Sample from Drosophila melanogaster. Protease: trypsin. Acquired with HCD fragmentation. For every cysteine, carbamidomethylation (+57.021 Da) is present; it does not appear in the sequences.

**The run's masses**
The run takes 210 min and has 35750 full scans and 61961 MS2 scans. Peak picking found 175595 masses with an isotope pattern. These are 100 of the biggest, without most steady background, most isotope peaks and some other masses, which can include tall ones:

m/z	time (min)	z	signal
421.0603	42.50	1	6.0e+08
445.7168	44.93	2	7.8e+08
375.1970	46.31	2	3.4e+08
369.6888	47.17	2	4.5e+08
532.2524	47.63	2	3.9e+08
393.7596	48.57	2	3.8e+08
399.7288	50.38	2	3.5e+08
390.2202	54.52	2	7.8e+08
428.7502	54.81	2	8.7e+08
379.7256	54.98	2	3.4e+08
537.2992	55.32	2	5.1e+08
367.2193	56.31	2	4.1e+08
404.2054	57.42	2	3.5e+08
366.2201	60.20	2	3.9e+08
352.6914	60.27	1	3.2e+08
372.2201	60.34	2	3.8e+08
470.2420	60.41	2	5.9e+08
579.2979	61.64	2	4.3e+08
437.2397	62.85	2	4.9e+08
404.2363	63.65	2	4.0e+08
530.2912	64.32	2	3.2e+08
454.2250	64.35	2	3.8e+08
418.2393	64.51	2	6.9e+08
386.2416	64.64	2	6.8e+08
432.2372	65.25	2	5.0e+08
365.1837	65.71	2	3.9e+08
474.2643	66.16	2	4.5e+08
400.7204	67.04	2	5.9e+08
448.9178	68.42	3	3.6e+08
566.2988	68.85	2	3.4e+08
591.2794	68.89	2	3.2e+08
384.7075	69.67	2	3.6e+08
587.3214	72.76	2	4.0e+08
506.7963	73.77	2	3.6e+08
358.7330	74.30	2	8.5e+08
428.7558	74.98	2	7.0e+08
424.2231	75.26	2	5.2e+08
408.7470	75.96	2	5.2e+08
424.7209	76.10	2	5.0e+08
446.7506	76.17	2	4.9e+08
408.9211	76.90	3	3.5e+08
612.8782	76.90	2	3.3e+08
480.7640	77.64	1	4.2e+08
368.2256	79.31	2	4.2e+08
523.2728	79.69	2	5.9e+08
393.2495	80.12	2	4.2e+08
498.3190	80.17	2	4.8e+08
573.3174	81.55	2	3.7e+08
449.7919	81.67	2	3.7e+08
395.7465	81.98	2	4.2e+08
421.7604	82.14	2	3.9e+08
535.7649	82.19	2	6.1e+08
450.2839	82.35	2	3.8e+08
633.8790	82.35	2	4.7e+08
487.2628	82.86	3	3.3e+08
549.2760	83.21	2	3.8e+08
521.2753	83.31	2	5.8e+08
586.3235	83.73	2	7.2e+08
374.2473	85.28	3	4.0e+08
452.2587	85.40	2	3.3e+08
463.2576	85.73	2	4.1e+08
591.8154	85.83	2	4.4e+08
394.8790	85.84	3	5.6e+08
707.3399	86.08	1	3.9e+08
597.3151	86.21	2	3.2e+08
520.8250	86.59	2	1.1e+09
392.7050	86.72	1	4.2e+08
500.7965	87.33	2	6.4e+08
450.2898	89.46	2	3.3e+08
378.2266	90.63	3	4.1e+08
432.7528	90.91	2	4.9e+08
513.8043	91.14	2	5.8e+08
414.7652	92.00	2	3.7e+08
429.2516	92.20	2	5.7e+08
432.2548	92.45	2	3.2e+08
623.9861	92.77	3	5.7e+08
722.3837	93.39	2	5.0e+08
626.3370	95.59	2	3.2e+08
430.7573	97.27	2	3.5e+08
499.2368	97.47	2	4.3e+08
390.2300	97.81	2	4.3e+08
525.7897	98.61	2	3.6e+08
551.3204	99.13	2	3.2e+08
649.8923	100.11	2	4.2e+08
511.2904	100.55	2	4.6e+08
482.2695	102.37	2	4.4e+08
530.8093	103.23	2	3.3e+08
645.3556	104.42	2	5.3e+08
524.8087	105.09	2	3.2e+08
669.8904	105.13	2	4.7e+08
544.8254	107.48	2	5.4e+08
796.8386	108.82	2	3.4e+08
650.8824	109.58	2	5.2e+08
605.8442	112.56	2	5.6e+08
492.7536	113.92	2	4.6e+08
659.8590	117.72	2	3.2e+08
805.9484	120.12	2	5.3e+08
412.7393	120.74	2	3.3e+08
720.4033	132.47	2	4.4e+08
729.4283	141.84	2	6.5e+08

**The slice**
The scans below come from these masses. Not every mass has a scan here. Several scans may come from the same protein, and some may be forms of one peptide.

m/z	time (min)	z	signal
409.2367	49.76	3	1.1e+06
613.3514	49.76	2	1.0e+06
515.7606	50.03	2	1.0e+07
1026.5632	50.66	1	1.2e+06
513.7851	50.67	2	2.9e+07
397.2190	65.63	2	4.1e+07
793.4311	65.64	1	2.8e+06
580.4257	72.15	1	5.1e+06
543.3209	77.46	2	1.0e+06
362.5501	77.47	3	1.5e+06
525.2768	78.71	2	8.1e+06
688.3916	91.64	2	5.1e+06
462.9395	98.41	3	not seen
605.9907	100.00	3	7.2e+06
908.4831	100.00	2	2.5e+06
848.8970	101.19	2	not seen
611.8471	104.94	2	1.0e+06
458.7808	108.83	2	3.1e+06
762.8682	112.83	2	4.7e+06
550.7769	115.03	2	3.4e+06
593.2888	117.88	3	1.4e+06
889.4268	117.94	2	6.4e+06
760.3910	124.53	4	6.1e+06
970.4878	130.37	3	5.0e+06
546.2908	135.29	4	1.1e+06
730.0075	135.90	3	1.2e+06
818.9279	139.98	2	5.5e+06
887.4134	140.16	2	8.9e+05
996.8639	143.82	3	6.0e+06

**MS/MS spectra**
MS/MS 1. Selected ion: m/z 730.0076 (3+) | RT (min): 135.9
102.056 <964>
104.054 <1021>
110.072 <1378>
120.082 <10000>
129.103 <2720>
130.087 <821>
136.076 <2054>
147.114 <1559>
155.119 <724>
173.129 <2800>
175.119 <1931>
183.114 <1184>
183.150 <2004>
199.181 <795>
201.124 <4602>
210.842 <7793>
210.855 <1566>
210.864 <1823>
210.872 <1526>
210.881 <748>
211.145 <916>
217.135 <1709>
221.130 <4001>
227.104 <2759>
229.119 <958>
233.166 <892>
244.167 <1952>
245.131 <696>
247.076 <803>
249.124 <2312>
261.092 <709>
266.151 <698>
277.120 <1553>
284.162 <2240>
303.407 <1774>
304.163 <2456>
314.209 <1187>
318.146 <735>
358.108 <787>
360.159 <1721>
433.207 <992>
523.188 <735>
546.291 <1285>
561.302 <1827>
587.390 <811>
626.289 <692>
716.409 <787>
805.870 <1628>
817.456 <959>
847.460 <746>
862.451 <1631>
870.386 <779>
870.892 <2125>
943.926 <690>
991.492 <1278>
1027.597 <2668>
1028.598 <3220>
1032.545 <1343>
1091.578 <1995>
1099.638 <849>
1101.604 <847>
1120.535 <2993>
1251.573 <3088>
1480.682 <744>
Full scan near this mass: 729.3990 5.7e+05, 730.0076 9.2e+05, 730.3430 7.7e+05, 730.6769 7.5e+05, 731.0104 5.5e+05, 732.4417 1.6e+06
Explained peaks:
* 175.119 = y1+
* 304.163 = y2+
* 433.207 = y3+
* 561.302 = y4+
* 862.451 = y7+
* 991.492 = y8+
* 1120.535 = y9+
* 1251.573 = y10+
* 626.289 = y10++
* 805.870 = y13++
* 870.386 = y14++
* 943.926 = y15++
* 201.124 = b2+
* 183.114 = b2-H2O+
* 284.162 = b3-H2O+
* 173.129 = a2+
* 360.159 = internal-MDI
* 523.188 = internal-FEMD
* 102.056 = immonium E
* 104.054 = immonium M
* 120.082 = immonium F
Ranking:
#1 LSTFEMDIMEEMGIKEER - high

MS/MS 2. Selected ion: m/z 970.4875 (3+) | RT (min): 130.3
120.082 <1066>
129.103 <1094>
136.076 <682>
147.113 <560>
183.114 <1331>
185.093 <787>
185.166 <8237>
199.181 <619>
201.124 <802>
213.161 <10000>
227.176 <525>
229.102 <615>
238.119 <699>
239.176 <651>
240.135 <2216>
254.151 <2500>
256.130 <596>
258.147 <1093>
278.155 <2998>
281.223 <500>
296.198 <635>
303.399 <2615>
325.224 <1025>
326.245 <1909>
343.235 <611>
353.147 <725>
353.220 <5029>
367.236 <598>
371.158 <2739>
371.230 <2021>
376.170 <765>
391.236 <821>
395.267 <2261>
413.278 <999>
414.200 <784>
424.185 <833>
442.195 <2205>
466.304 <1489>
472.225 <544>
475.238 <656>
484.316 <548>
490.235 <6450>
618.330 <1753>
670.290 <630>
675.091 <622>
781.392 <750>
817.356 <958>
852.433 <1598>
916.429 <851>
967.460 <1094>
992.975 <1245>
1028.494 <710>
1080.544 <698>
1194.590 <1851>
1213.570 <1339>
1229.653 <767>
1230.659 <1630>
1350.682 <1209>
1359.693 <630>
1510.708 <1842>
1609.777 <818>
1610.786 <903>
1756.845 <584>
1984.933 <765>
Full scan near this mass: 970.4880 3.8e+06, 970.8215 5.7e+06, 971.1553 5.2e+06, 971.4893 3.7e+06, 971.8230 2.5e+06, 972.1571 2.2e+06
Explained peaks:
* 147.113 = y1+
* 278.155 = y2+
* 490.235 = y4+
* 618.330 = y5+
* 781.392 = y6+
* 852.433 = y7+
* 967.460 = y8+
* 1080.544 = y9+
* 1194.590 = y10+
* 1350.682 = y12+
* 1510.708 = y13+
* 1609.777 = y14+
* 1756.845 = y15+
* 1984.933 = y17+
* 992.975 = y17++
* 1028.494 = y18++
* 1213.570 = y22++
* 213.161 = b2+
* 326.245 = b3+
* 413.278 = b4+
* 484.316 = b5+
* 129.103 = y1-H2O+
* 472.225 = y4-H2O+
* 395.267 = b4-H2O+
* 466.304 = b5-H2O+
* 185.166 = a2+
* 183.114 = internal-IS-H2O
* 185.093 = internal-PS
* 199.181 = internal-II-CO
* 201.124 = internal-IS
* 227.176 = internal-II
* 229.102 = internal-PM
* 238.119 = internal-SAP-H2O
* 256.130 = internal-SAP
* 371.158 = internal-PSAD
* 376.170 = internal-PMF
* 414.200 = internal-NLDA
* 442.195 = internal-PSADA
* 475.238 = internal-PMFV
* 120.082 = immonium F
* 136.076 = immonium Y
* 1610.786 = y14+ isotope
Ranking:
#1 VIISAPSADAPMFVCGVNLDAYKPDMK - high

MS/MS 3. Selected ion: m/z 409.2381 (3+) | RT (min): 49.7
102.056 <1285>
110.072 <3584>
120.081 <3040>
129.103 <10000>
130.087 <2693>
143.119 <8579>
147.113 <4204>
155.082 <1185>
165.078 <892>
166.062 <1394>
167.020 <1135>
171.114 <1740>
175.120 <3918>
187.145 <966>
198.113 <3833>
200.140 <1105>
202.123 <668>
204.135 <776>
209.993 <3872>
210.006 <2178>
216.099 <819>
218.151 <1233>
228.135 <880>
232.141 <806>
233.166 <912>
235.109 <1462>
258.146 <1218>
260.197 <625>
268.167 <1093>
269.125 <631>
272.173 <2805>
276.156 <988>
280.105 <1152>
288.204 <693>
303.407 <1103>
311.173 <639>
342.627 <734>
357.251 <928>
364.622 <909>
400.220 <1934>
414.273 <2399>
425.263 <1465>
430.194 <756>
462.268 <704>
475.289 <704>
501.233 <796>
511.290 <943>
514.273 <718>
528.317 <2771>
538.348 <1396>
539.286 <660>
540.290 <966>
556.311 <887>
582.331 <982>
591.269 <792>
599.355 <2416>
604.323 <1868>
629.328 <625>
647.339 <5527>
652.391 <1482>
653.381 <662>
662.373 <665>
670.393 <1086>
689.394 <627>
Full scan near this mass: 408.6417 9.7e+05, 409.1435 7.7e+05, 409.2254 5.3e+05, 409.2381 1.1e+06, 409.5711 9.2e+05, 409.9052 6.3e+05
Explained peaks:
* 147.113 = y1+
* 260.197 = y2+
* 357.251 = y3+
* 414.273 = y4+
* 528.317 = y5+
* 599.355 = y6+
* 670.393 = y7+
* 400.220 = y8++
* 200.140 = b2+
* 556.311 = b5+
* 129.103 = y1-H2O+
* 130.087 = y1-NH3+
* 511.290 = y5-NH3+
* 582.331 = y6-NH3+
* 539.286 = b5-NH3+
* 268.167 = internal-GPL
* 269.125 = internal-NGP
* 102.056 = immonium E
Ranking:
#1 AKVQEAANGPLK - high

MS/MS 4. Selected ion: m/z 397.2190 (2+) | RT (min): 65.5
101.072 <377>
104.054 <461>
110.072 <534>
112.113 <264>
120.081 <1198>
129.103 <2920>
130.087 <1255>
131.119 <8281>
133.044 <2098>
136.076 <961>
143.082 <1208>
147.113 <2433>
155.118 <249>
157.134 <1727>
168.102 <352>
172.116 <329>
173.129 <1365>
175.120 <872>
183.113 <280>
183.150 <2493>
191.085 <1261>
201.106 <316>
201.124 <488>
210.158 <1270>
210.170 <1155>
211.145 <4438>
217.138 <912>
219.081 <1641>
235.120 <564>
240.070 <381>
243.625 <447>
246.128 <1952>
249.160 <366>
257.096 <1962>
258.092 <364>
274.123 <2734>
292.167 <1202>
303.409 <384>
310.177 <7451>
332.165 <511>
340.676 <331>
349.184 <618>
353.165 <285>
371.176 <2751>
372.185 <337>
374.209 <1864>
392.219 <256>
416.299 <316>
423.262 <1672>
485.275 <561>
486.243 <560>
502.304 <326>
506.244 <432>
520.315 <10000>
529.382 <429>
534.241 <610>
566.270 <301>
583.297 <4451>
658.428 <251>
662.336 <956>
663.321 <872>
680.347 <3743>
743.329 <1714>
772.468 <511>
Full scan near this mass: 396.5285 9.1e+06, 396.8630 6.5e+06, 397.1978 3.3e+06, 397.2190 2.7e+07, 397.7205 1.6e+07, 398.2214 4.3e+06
Explained peaks:
* 147.113 = y1+
* 423.262 = y3+
* 520.315 = y4+
* 274.123 = b3+
* 371.176 = b4+
* 534.241 = b5+
* 129.103 = y1-H2O+
* 130.087 = y1-NH3+
* 502.304 = y4-H2O+
* 353.165 = b4-H2O+
* 246.128 = a3+
* 506.244 = a5+
* 374.209 = internal-PYL
* 104.054 = immonium M
* 136.076 = immonium Y
Ranking:
#1 AMAPYLK - fairly high
Likely interfering peptide: LSMLCPHSSR, 3+, precursor 396.53. Ions: y1+ 175.120, b2+ 201.124, b3+ 332.165, y3+ 349.184, y4+ 486.243, y5+ 583.297, y6+ 743.329

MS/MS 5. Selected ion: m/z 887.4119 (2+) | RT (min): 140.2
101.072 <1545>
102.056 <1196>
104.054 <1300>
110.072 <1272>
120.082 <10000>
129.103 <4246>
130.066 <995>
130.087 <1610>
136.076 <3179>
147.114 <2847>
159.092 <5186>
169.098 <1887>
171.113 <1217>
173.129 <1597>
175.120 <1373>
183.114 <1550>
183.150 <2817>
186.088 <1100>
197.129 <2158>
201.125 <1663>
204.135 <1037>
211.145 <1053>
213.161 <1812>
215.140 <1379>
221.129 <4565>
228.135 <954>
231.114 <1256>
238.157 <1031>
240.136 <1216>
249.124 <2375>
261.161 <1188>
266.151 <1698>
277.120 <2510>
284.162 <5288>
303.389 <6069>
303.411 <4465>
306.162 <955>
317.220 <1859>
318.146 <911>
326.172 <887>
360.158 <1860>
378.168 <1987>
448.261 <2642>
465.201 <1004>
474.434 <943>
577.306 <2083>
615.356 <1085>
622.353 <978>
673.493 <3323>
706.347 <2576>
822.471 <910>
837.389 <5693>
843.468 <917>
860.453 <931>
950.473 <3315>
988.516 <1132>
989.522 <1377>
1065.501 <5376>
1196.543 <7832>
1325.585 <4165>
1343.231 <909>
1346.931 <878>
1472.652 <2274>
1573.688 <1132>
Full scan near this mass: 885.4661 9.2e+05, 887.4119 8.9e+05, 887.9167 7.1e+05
Against scan 1, this peptide measures about 414.19 Da lighter. Recurring here: scan 1's b2+. Shifted by that mass: that scan's y4+ to 147.114 (y1+ here), y7+ to 448.261 (y4+ here), y8+ to 577.306 (y5+ here), y9+ to 706.347 (y6+ here), y10+ to 837.389 (y7+ here).
Explained peaks:
* 147.114 = y1+
* 317.220 = y3+
* 448.261 = y4+
* 577.306 = y5+
* 706.347 = y6+
* 837.389 = y7+
* 950.473 = y8+
* 1065.501 = y9+
* 1196.543 = y10+
* 1325.585 = y11+
* 1472.652 = y12+
* 201.125 = b2+
* 129.103 = y1-H2O+
* 130.087 = y1-NH3+
* 183.114 = b2-H2O+
* 284.162 = b3-H2O+
* 173.129 = a2+
* 171.113 = internal-GI
* 221.129 = internal-TF-CO
* 231.114 = internal-TF-H2O
* 249.124 = internal-TF
* 277.120 = internal-FE
* 360.158 = internal-MDI
* 378.168 = internal-TFE
* 465.201 = internal-STFE
* 102.056 = immonium E
* 104.054 = immonium M
* 120.082 = immonium F
Ranking:
#1 LSTFEMDIMEEMGIK - high

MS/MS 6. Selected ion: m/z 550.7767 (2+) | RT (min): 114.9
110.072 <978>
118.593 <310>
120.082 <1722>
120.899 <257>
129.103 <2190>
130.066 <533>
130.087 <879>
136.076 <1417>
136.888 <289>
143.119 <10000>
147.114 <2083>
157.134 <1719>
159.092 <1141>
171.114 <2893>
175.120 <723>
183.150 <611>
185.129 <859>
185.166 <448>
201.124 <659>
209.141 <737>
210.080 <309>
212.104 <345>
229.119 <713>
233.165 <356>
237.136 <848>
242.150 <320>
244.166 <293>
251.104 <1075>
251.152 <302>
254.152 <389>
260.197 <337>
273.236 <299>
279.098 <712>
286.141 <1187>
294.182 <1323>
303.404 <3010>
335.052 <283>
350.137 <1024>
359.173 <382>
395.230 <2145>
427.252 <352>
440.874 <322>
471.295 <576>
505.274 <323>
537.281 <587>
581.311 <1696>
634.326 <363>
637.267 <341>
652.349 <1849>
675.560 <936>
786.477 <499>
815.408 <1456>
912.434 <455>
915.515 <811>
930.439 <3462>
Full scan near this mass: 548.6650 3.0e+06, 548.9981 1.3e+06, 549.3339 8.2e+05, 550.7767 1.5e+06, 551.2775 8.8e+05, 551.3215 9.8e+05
Explained peaks:
* 147.114 = y1+
* 294.182 = y2+
* 395.230 = y3+
* 581.311 = y4+
* 652.349 = y5+
* 815.408 = y6+
* 930.439 = y7+
* 171.114 = b2+
* 286.141 = b3+
* 129.103 = y1-H2O+
* 130.087 = y1-NH3+
* 912.434 = y7-H2O+
* 143.119 = a2+
* 201.124 = internal-LD-CO
* 229.119 = internal-LD
* 251.104 = internal-DY-CO
* 279.098 = internal-DY
* 350.137 = internal-DYA
* 359.173 = internal-AWT
* 120.082 = immonium F
* 136.076 = immonium Y
* 159.092 = immonium W
Ranking:
#1 GLDYAWTFK - high

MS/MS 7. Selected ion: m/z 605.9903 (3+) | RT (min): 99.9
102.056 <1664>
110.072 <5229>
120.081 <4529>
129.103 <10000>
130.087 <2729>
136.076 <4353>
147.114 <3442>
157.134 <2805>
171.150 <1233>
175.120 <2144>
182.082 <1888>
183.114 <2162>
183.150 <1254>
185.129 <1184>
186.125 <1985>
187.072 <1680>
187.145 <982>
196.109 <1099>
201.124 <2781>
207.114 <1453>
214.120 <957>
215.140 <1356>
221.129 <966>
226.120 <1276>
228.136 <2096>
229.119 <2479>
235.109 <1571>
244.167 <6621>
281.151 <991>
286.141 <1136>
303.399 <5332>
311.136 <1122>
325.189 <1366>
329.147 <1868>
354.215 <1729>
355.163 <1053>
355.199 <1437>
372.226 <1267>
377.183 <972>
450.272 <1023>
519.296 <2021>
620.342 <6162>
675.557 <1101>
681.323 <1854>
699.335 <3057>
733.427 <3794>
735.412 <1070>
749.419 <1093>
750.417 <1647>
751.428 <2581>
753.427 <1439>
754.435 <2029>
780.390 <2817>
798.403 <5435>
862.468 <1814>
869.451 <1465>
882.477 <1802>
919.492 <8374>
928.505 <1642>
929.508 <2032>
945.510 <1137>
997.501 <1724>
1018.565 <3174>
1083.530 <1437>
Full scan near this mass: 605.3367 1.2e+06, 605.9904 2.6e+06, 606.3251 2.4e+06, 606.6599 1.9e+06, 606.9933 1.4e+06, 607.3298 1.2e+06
Explained peaks:
* 147.114 = y1+
* 244.167 = y2+
* 372.226 = y3+
* 519.296 = y4+
* 620.342 = y5+
* 733.427 = y6+
* 862.468 = y7+
* 919.492 = y8+
* 1018.565 = y9+
* 286.141 = b5++
* 699.335 = b7+
* 798.403 = b8+
* 1083.530 = b11+
* 129.103 = y1-H2O+
* 130.087 = y1-NH3+
* 354.215 = y3-H2O+
* 355.199 = y3-NH3+
* 355.163 = b3-H2O+
* 681.323 = b7-H2O+
* 780.390 = b8-H2O+
* 102.056 = a1+
* 187.072 = internal-GE
* 187.145 = internal-IT-CO
* 215.140 = internal-IT
* 226.120 = internal-QP
* 228.136 = internal-GAV
* 325.189 = internal-PGAV
* 377.183 = internal-TFQ
* 120.081 = immonium F
Ranking:
#1 EKDTPGAVVGEITFQPK - high

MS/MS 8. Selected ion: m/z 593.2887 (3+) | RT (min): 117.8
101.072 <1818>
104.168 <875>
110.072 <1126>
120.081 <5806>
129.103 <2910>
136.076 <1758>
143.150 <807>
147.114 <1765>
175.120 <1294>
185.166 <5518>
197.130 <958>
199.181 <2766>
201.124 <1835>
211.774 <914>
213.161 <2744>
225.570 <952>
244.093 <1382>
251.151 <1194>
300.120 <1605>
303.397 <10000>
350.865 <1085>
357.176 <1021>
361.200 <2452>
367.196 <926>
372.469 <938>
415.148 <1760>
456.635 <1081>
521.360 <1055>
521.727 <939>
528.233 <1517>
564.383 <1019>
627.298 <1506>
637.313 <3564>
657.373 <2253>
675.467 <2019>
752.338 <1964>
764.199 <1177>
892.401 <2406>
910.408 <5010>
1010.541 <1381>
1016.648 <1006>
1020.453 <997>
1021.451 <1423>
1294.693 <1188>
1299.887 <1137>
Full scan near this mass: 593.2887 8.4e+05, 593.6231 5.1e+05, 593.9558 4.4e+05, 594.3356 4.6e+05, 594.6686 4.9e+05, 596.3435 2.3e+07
Explained peaks:
* 175.120 = y1+
* 361.200 = y2+
* 637.313 = y4+
* 752.338 = y5+
* 910.408 = y7+
* 213.161 = b2+
* 627.298 = b6+
* 892.401 = y7-H2O+
* 1020.453 = y8-H2O+
* 1021.451 = y8-NH3+
* 185.166 = a2+
* 300.120 = internal-DPS
* 357.176 = internal-DLQ
* 415.148 = internal-DPSD
* 101.072 = immonium Q
* 120.081 = immonium F
Ranking:
#1 LVDPSDLQGTDFEWR - high

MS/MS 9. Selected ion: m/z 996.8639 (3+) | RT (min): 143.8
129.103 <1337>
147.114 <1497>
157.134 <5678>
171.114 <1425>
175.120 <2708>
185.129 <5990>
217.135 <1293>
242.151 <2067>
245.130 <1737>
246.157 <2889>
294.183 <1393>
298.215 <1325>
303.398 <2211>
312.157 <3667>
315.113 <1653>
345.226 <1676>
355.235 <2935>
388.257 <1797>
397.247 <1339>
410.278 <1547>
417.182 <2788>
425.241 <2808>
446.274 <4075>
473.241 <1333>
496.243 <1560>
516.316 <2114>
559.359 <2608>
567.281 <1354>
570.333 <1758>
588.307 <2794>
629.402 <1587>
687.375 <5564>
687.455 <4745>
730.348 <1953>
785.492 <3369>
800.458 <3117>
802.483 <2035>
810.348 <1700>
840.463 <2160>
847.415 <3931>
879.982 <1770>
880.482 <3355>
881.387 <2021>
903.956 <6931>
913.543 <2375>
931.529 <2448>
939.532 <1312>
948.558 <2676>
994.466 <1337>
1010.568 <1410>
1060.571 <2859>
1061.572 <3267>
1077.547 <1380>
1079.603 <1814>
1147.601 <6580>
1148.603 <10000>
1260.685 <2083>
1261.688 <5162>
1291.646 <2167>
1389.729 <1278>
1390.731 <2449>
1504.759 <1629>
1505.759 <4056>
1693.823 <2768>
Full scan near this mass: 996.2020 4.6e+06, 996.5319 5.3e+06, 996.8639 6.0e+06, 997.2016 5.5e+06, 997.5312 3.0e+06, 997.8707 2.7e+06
Explained peaks:
* 147.114 = y1+
* 294.183 = y2+
* 570.333 = y4+
* 1077.547 = y8+
* 1291.646 = y10+
* 840.463 = b9+
* 939.532 = b10+
* 1010.568 = b11+
* 129.103 = y1-H2O+
Ranking:
#1 AAIDKGANVVAVNDPFIDVNYMVYLFK via the M+2 peak - fairly high
#2 AAIDKGANVVAVN(deam)DPFIDVNYMVYLFK via the M+1 peak - very low

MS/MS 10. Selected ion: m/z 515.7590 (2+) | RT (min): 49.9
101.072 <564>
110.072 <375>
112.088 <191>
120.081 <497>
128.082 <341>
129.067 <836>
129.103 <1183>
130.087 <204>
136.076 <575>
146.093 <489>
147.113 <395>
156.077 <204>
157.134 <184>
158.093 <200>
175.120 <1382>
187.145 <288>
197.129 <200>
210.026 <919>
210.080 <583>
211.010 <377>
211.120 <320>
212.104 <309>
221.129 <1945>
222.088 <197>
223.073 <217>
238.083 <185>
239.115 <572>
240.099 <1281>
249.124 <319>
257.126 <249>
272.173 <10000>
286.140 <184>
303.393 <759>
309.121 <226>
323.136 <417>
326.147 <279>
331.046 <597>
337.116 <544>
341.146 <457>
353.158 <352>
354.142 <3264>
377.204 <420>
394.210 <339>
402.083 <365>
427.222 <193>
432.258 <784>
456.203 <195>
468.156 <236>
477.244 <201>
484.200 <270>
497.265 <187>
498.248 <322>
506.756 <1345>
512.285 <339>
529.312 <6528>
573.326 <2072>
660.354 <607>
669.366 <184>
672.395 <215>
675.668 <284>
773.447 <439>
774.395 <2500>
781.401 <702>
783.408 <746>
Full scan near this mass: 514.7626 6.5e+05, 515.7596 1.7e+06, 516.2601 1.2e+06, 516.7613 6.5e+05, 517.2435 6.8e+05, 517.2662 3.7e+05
Explained peaks:
* 175.120 = y1+
* 432.258 = y4+
* 529.312 = y5+
* 660.354 = y6+
* 774.395 = y7+
* 257.126 = b2+
* 158.093 = y1-NH3+
* 512.285 = y5-NH3+
* 239.115 = b2-H2O+
* 240.099 = b2-NH3+
* 353.158 = b3-H2O+
* 354.142 = b3-NH3+
* 484.200 = b4-H2O+
* 101.072 = a1+
* 506.756 = precursor-H2O++
* 112.088 = immonium R-NH3
Ranking:
#1 QQNMPGTVR - high
Likely interfering peptide: EQTVPVTEK, 2+, precursor 515.78. Ions: y1+ 147.113, y3+ 377.204, y5+ 573.326, y6+ 672.395, y7+ 773.447

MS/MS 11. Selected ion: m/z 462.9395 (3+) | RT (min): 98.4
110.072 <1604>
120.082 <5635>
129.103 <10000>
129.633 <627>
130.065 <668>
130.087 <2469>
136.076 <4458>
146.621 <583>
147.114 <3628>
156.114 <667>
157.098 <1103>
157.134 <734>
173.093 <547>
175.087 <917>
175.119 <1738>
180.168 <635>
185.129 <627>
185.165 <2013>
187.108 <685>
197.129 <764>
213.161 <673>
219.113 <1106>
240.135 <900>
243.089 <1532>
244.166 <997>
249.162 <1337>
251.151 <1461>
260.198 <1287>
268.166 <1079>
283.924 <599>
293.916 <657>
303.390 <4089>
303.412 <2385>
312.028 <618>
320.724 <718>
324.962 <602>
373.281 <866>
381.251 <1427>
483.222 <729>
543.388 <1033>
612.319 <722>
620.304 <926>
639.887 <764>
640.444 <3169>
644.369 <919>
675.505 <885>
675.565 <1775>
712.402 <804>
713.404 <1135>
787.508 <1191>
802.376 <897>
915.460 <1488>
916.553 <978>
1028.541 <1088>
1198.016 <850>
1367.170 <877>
Explained peaks:
* 147.114 = y1+
* 260.198 = y2+
* 373.281 = y3+
* 543.388 = y5+
* 640.444 = y6+
* 320.724 = y6++
* 787.508 = y7+
* 916.553 = y8+
* 644.369 = y12++
* 157.098 = b2+
* 130.087 = y1-NH3+
* 129.103 = a2+
* 268.166 = internal-PGI
* 381.251 = internal-PGII
* 120.082 = immonium F
Ranking:
#1 VGGEKEFPGIIIK - high

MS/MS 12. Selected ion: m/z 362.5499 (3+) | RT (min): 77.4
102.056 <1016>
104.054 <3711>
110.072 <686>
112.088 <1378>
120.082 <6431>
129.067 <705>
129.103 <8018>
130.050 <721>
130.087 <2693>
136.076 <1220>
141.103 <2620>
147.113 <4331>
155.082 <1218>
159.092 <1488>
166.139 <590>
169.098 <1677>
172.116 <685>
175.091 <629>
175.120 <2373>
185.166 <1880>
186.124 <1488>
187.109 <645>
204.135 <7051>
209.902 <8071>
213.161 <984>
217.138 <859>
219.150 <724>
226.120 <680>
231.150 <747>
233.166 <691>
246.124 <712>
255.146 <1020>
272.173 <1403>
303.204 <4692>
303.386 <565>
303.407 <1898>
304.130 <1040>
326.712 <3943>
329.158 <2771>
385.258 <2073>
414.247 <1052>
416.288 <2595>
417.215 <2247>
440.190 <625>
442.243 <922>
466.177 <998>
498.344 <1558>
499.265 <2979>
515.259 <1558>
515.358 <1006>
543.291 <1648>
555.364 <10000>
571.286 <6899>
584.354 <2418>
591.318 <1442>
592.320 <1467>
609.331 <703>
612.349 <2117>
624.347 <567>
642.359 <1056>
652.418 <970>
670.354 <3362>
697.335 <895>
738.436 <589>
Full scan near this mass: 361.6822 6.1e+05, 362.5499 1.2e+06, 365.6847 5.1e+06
Explained peaks:
* 147.113 = y1+
* 204.135 = y2+
* 303.204 = y3+
* 416.288 = y4+
* 515.358 = y5+
* 329.158 = b3+
* 442.243 = b4+
* 571.286 = b5+
* 670.354 = b6+
* 129.103 = y1-H2O+
* 130.087 = y1-NH3+
* 186.124 = y2-H2O+
* 187.109 = y2-NH3+
* 414.247 = a4+
* 543.291 = a5+
* 642.359 = a6+
* 102.056 = immonium E
* 112.088 = immonium R-NH3
Ranking:
#1 GDRIEVLVGK - high

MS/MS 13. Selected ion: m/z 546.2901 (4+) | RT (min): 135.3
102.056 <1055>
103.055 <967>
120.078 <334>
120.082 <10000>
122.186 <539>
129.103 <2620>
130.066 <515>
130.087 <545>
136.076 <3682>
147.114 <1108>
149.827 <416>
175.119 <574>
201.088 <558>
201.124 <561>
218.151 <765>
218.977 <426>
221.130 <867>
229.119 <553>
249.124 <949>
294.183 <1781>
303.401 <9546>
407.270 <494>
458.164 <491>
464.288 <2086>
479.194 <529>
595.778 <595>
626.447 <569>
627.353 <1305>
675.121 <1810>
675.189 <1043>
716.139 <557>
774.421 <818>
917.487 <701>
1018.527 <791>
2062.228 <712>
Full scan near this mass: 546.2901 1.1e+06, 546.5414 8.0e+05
Explained peaks: none made
Ranking: no reliable match

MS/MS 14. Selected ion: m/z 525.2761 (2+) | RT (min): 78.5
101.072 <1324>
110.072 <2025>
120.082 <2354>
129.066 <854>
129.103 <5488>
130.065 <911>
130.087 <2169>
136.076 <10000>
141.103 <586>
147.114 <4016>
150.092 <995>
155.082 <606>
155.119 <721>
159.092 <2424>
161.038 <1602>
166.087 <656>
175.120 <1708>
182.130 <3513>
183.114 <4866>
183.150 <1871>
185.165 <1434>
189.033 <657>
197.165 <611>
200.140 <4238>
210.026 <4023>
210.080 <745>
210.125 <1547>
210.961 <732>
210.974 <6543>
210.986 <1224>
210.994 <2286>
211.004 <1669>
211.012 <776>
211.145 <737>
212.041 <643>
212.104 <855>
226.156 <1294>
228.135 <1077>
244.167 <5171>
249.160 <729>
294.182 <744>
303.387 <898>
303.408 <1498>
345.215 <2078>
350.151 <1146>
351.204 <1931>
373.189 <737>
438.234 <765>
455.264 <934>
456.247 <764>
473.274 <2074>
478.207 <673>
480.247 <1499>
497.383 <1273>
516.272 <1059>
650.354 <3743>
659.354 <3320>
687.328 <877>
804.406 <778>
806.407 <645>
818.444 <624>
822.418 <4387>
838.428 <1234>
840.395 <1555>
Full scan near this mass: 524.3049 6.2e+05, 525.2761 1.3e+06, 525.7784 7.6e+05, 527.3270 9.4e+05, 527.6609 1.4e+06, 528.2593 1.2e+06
Explained peaks:
* 147.114 = y1+
* 244.167 = y2+
* 345.215 = y3+
* 473.274 = y4+
* 659.354 = y5+
* 822.418 = y6+
* 228.135 = b2+
* 129.103 = y1-H2O+
* 130.087 = y1-NH3+
* 226.156 = y2-H2O+
* 455.264 = y4-H2O+
* 456.247 = y4-NH3+
* 804.406 = y6-H2O+
* 210.125 = b2-H2O+
* 373.189 = b3-H2O+
* 687.328 = b5-H2O+
* 101.072 = a1+
* 200.140 = a2+
* 516.272 = precursor-H2O++
* 350.151 = internal-YW
* 478.207 = internal-YWQ
* 136.076 = immonium Y
* 159.092 = immonium W
Ranking:
#1 QVYWQTPK - high

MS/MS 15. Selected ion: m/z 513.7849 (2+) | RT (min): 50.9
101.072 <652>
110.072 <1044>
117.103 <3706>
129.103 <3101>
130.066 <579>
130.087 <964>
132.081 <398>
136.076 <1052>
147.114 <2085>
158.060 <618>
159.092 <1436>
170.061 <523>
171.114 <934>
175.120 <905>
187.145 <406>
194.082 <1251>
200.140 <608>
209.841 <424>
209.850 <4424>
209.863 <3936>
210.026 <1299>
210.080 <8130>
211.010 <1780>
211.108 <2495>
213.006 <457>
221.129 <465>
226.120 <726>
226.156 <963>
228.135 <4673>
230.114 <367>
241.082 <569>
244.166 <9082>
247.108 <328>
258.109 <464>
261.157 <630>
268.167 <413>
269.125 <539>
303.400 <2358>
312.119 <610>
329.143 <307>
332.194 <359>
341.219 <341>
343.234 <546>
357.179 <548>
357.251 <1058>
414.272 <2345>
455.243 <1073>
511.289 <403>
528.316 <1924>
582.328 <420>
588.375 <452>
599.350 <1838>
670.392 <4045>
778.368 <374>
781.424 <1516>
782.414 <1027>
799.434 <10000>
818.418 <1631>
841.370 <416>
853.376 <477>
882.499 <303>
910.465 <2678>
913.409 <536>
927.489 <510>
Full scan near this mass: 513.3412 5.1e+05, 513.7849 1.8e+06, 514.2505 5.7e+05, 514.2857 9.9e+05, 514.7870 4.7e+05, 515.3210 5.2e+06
Relative to scan 3, the neutral mass is about 199.14 Da lighter. Shared peaks include scan 3's y1+, y3+, y4+, y5+, y6+ and y7+. Moved by the same mass: scan 3's b5+ to 357.179 (b3+ here).
Explained peaks:
* 147.114 = y1+
* 357.251 = y3+
* 414.272 = y4+
* 528.316 = y5+
* 599.350 = y6+
* 670.392 = y7+
* 799.434 = y8+
* 927.489 = y9+
* 228.135 = b2+
* 357.179 = b3+
* 129.103 = y1-H2O+
* 130.087 = y1-NH3+
* 511.289 = y5-NH3+
* 582.328 = y6-NH3+
* 781.424 = y8-H2O+
* 782.414 = y8-NH3+
* 910.465 = y9-NH3+
* 455.243 = y9-H2O++
* 211.108 = b2-NH3+
* 200.140 = a2+
* 230.114 = internal-QE-CO
* 258.109 = internal-QE
* 268.167 = internal-GPL
* 269.125 = internal-NGP
* 101.072 = immonium Q
Ranking:
#1 VQEAANGPLK - fairly high

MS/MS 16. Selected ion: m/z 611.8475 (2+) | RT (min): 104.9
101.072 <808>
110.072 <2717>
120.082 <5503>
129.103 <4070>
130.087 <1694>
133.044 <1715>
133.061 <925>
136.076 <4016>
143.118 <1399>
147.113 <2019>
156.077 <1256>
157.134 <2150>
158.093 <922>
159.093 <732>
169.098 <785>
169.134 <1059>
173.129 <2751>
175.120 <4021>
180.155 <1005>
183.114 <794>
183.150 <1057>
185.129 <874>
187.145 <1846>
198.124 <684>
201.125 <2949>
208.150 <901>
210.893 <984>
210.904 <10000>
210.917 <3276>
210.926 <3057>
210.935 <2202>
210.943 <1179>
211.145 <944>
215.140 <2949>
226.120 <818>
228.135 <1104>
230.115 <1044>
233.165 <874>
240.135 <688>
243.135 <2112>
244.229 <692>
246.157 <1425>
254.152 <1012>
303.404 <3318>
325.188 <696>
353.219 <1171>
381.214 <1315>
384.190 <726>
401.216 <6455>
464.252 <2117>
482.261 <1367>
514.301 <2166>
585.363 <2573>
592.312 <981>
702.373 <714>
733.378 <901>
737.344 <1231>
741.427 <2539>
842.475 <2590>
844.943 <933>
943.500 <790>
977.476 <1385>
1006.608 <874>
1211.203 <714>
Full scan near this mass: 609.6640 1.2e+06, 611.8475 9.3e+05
Explained peaks:
* 175.120 = y1+
* 401.216 = y3+
* 514.301 = y4+
* 741.427 = y6+
* 842.475 = y7+
* 381.214 = b4+
* 482.261 = b5+
* 158.093 = y1-NH3+
* 384.190 = y3-NH3+
* 464.252 = b5-H2O+
* 592.312 = b6-H2O+
* 254.152 = a3+
* 353.219 = a4+
* 101.072 = immonium Q
Ranking:
#1 (pyro)-QGIVTQVIPER - high

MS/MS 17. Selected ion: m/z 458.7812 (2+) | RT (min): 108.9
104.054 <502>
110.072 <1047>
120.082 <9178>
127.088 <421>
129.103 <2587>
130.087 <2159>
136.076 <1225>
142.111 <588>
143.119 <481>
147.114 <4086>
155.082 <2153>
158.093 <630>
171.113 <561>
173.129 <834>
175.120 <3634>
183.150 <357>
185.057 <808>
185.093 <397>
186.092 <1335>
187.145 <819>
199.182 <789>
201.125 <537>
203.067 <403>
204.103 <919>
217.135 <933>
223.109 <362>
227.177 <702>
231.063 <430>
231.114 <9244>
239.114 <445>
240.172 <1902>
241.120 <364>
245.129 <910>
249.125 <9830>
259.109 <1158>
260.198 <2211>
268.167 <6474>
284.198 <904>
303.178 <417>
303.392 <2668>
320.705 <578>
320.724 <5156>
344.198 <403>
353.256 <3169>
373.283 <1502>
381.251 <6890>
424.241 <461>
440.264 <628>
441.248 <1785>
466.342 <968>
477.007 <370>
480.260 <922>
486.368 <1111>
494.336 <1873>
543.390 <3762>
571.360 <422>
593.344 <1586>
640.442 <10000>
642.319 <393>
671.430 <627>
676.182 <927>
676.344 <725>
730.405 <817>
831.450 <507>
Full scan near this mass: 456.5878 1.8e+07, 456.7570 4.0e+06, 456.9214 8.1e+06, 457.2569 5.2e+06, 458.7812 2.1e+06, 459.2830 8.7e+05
Relative to scan 11, this peptide measures about 470.25 Da lighter. The peaks in common include scan 11's y1+, y2+, y3+, y5+, y6+ and y6++.
Explained peaks:
* 147.114 = y1+
* 260.198 = y2+
* 373.283 = y3+
* 486.368 = y4+
* 543.390 = y5+
* 640.442 = y6+
* 320.724 = y6++
* 129.103 = y1-H2O+
* 130.087 = y1-NH3+
* 259.109 = b2-H2O+
* 249.125 = a2+
* 127.088 = internal-PG-CO
* 143.119 = internal-GI-CO
* 155.082 = internal-PG
* 171.113 = internal-GI
* 199.182 = internal-II-CO
* 217.135 = internal-FP-CO
* 227.177 = internal-II
* 245.129 = internal-FP
* 268.167 = internal-PGI
* 284.198 = internal-GII
* 381.251 = internal-PGII
* 494.336 = internal-PGIII
* 120.082 = immonium F
Ranking:
#1 EFPGIIIK - high

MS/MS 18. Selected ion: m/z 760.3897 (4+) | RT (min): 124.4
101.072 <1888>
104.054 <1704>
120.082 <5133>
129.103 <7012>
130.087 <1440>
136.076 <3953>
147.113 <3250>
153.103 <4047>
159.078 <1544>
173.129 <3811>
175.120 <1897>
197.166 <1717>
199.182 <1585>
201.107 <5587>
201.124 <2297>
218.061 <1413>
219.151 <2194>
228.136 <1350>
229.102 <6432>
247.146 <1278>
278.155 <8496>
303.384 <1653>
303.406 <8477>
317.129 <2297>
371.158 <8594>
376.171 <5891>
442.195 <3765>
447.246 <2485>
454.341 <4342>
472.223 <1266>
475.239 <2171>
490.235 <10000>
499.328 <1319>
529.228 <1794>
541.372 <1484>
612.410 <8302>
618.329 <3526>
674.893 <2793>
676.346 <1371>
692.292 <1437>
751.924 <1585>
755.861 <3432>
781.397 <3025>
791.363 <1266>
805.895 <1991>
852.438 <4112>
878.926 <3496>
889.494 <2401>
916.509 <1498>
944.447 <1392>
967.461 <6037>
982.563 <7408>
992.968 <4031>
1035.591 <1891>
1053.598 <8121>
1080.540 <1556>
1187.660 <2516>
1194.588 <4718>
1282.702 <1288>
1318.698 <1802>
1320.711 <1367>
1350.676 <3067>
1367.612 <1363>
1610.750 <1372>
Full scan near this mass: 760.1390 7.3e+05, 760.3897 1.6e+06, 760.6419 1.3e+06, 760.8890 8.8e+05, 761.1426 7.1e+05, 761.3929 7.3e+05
Explained peaks:
* 147.113 = y1+
* 278.155 = y2+
* 490.235 = y4+
* 618.329 = y5+
* 781.397 = y6+
* 852.438 = y7+
* 967.461 = y8+
* 1080.540 = y9+
* 1194.588 = y10+
* 1350.676 = y12+
* 755.861 = y13++
* 878.926 = y15++
* 944.447 = y16++
* 992.968 = y17++
* 454.341 = b4+
* 541.372 = b5+
* 612.410 = b6+
* 982.563 = b10+
* 1053.598 = b11+
* 129.103 = y1-H2O+
* 130.087 = y1-NH3+
* 472.223 = y4-H2O+
* 1035.591 = b11-H2O+
* 159.078 = internal-SA
* 173.129 = internal-IS-CO
* 201.107 = internal-PM-CO
* 201.124 = internal-IS
* 218.061 = internal-CG
* 219.151 = internal-FV-CO
* 228.136 = internal-NL
* 229.102 = internal-PM
* 247.146 = internal-FV
* 317.129 = internal-VCG
* 371.158 = internal-PSAD
* 376.171 = internal-PMF
* 442.195 = internal-PSADA
* 475.239 = internal-PMFV
* 692.292 = internal-PMFVCG
* 104.054 = immonium M
* 120.082 = immonium F
* 136.076 = immonium Y
Ranking:
#1 KVIISAPSADAPMFVCGVNLDAYKPDMK via the M+1 peak - high

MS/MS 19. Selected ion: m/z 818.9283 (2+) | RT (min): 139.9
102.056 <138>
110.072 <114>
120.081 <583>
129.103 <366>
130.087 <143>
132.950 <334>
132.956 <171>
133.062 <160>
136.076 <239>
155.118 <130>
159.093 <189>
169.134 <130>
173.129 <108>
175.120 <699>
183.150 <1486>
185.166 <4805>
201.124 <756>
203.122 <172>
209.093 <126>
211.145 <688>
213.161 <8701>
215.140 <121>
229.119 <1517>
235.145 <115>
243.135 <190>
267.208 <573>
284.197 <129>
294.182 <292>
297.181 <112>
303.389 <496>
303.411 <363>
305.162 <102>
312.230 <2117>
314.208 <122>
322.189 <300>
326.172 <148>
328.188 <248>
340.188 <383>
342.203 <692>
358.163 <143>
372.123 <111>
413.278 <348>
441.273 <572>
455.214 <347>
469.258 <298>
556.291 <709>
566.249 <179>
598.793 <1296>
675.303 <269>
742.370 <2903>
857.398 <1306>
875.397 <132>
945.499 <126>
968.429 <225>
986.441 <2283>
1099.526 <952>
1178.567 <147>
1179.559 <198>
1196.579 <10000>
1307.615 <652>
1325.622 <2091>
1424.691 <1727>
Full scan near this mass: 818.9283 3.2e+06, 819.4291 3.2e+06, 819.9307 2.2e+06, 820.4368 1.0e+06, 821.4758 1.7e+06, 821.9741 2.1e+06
Explained peaks:
* 175.120 = y1+
* 322.189 = y2+
* 469.258 = y3+
* 556.291 = y4+
* 742.370 = y5+
* 857.398 = y6+
* 986.441 = y7+
* 1099.526 = y8+
* 1196.579 = y9+
* 598.793 = y9++
* 1325.622 = y10+
* 1424.691 = y11+
* 213.161 = b2+
* 312.230 = b3+
* 441.273 = b4+
* 305.162 = y2-NH3+
* 968.429 = y7-H2O+
* 1178.567 = y9-H2O+
* 1179.559 = y9-NH3+
* 1307.615 = y10-H2O+
* 185.166 = a2+
* 413.278 = a4+
* 183.150 = internal-PI-CO
* 201.124 = internal-VE-CO
* 211.145 = internal-PI
* 215.140 = internal-IE-CO
* 229.119 = internal-VE
* 243.135 = internal-IE
* 326.172 = internal-VEP
* 340.188 = internal-EPI
* 342.203 = internal-LVE
* 358.163 = internal-IED
* 455.214 = internal-PIED
* 102.056 = immonium E
* 120.081 = immonium F
* 159.093 = immonium W
Ranking:
#1 VLVEPIEDWSFFR - high

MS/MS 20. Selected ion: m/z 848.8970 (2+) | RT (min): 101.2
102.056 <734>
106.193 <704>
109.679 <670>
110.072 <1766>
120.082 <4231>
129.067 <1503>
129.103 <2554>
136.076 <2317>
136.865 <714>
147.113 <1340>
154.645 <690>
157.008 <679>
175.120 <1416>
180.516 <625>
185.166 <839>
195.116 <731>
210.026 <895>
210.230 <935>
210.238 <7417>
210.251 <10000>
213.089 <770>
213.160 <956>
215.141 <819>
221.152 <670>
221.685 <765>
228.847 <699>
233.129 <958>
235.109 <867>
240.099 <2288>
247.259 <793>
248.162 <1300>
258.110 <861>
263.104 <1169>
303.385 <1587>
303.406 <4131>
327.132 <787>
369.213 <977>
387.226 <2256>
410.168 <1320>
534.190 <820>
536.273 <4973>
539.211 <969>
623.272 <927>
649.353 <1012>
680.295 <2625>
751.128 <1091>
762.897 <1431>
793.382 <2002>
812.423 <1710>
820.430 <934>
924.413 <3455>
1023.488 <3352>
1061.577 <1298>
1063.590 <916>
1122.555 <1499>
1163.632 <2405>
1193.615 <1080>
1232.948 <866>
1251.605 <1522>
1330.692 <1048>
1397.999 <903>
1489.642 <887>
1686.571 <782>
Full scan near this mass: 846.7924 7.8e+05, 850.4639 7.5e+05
Explained peaks:
* 147.113 = y1+
* 248.162 = y2+
* 623.272 = y5+
* 680.295 = y6+
* 793.382 = y7+
* 924.413 = y8+
* 1023.488 = y9+
* 1122.555 = y10+
* 1251.605 = y11+
* 258.110 = b2+
* 129.103 = y1-H2O+
* 240.099 = b2-H2O+
* 327.132 = b3-H2O+
* 102.056 = a1+
Ranking:
#1 EQSTEVVMLGMEDTK - high

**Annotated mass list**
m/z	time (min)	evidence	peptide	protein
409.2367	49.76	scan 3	AKVQEAANGPLK	Gapdh2
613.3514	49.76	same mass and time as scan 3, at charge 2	AKVQEAANGPLK	Gapdh2
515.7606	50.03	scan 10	QQNMPGTVR	mRpL24
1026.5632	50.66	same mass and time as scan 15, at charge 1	VQEAANGPLK	Gapdh2
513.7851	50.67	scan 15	VQEAANGPLK	Gapdh2
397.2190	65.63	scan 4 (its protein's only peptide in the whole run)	AMAPYLK	Ltn1 (rests on one peptide)
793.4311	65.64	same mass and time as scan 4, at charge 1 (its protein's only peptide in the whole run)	AMAPYLK	Ltn1 (rests on one peptide)
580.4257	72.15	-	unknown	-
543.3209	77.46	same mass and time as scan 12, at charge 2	GDRIEVLVGK	mRpL24
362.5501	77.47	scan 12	GDRIEVLVGK	mRpL24
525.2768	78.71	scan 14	QVYWQTPK	mRpL24
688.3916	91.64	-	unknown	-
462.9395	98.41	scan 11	VGGEKEFPGIIIK	mRpL24
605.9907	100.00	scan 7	EKDTPGAVVGEITFQPK	mRpL24
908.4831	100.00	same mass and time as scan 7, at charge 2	EKDTPGAVVGEITFQPK	mRpL24
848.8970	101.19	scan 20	EQSTEVVMLGMEDTK	Fuca
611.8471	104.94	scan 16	(pyro)-QGIVTQVIPER	mRpL24
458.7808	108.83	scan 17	EFPGIIIK	mRpL24
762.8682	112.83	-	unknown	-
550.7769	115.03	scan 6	GLDYAWTFK	Fuca
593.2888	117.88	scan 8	LVDPSDLQGTDFEWR	mRpL24
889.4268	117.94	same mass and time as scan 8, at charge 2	LVDPSDLQGTDFEWR	mRpL24
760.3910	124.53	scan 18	KVIISAPSADAPMFVCGVNLDAYKPDMK via the M+1 peak	Gapdh2
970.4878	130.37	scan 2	VIISAPSADAPMFVCGVNLDAYKPDMK	Gapdh2
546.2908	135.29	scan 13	unknown	-
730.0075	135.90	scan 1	LSTFEMDIMEEMGIKEER	mRpL24
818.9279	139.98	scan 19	VLVEPIEDWSFFR	mRpL24
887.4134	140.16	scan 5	LSTFEMDIMEEMGIK	mRpL24
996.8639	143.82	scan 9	AAIDKGANVVAVNDPFIDVNYMVYLFK via the M+2 peak	Gapdh2

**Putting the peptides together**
- Scans 1, 5, 7, 8, 10, 11, 12, 14, 16, 17 and 19: 11 peptides of Large ribosomal subunit protein uL24m (mRpL24, Q9VMY1). These scans cover residues 28-35, 63-71, 74-96, 101-111, 126-138, 151-165 and 205-239 of its 247 residues.
- Scans 2, 3, 9, 15 and 18: 5 peptides of Glyceraldehyde-3-phosphate dehydrogenase 2 (Gapdh2, P07487). These scans cover residues 19-45, 115-142 and 257-268 of its 332 residues.
- Scans 6 and 20: 2 peptides of Putative alpha-L-fucosidase (Fuca, Q9VTJ4). These scans cover residues 444-458 and 482-490 of its 494 residues.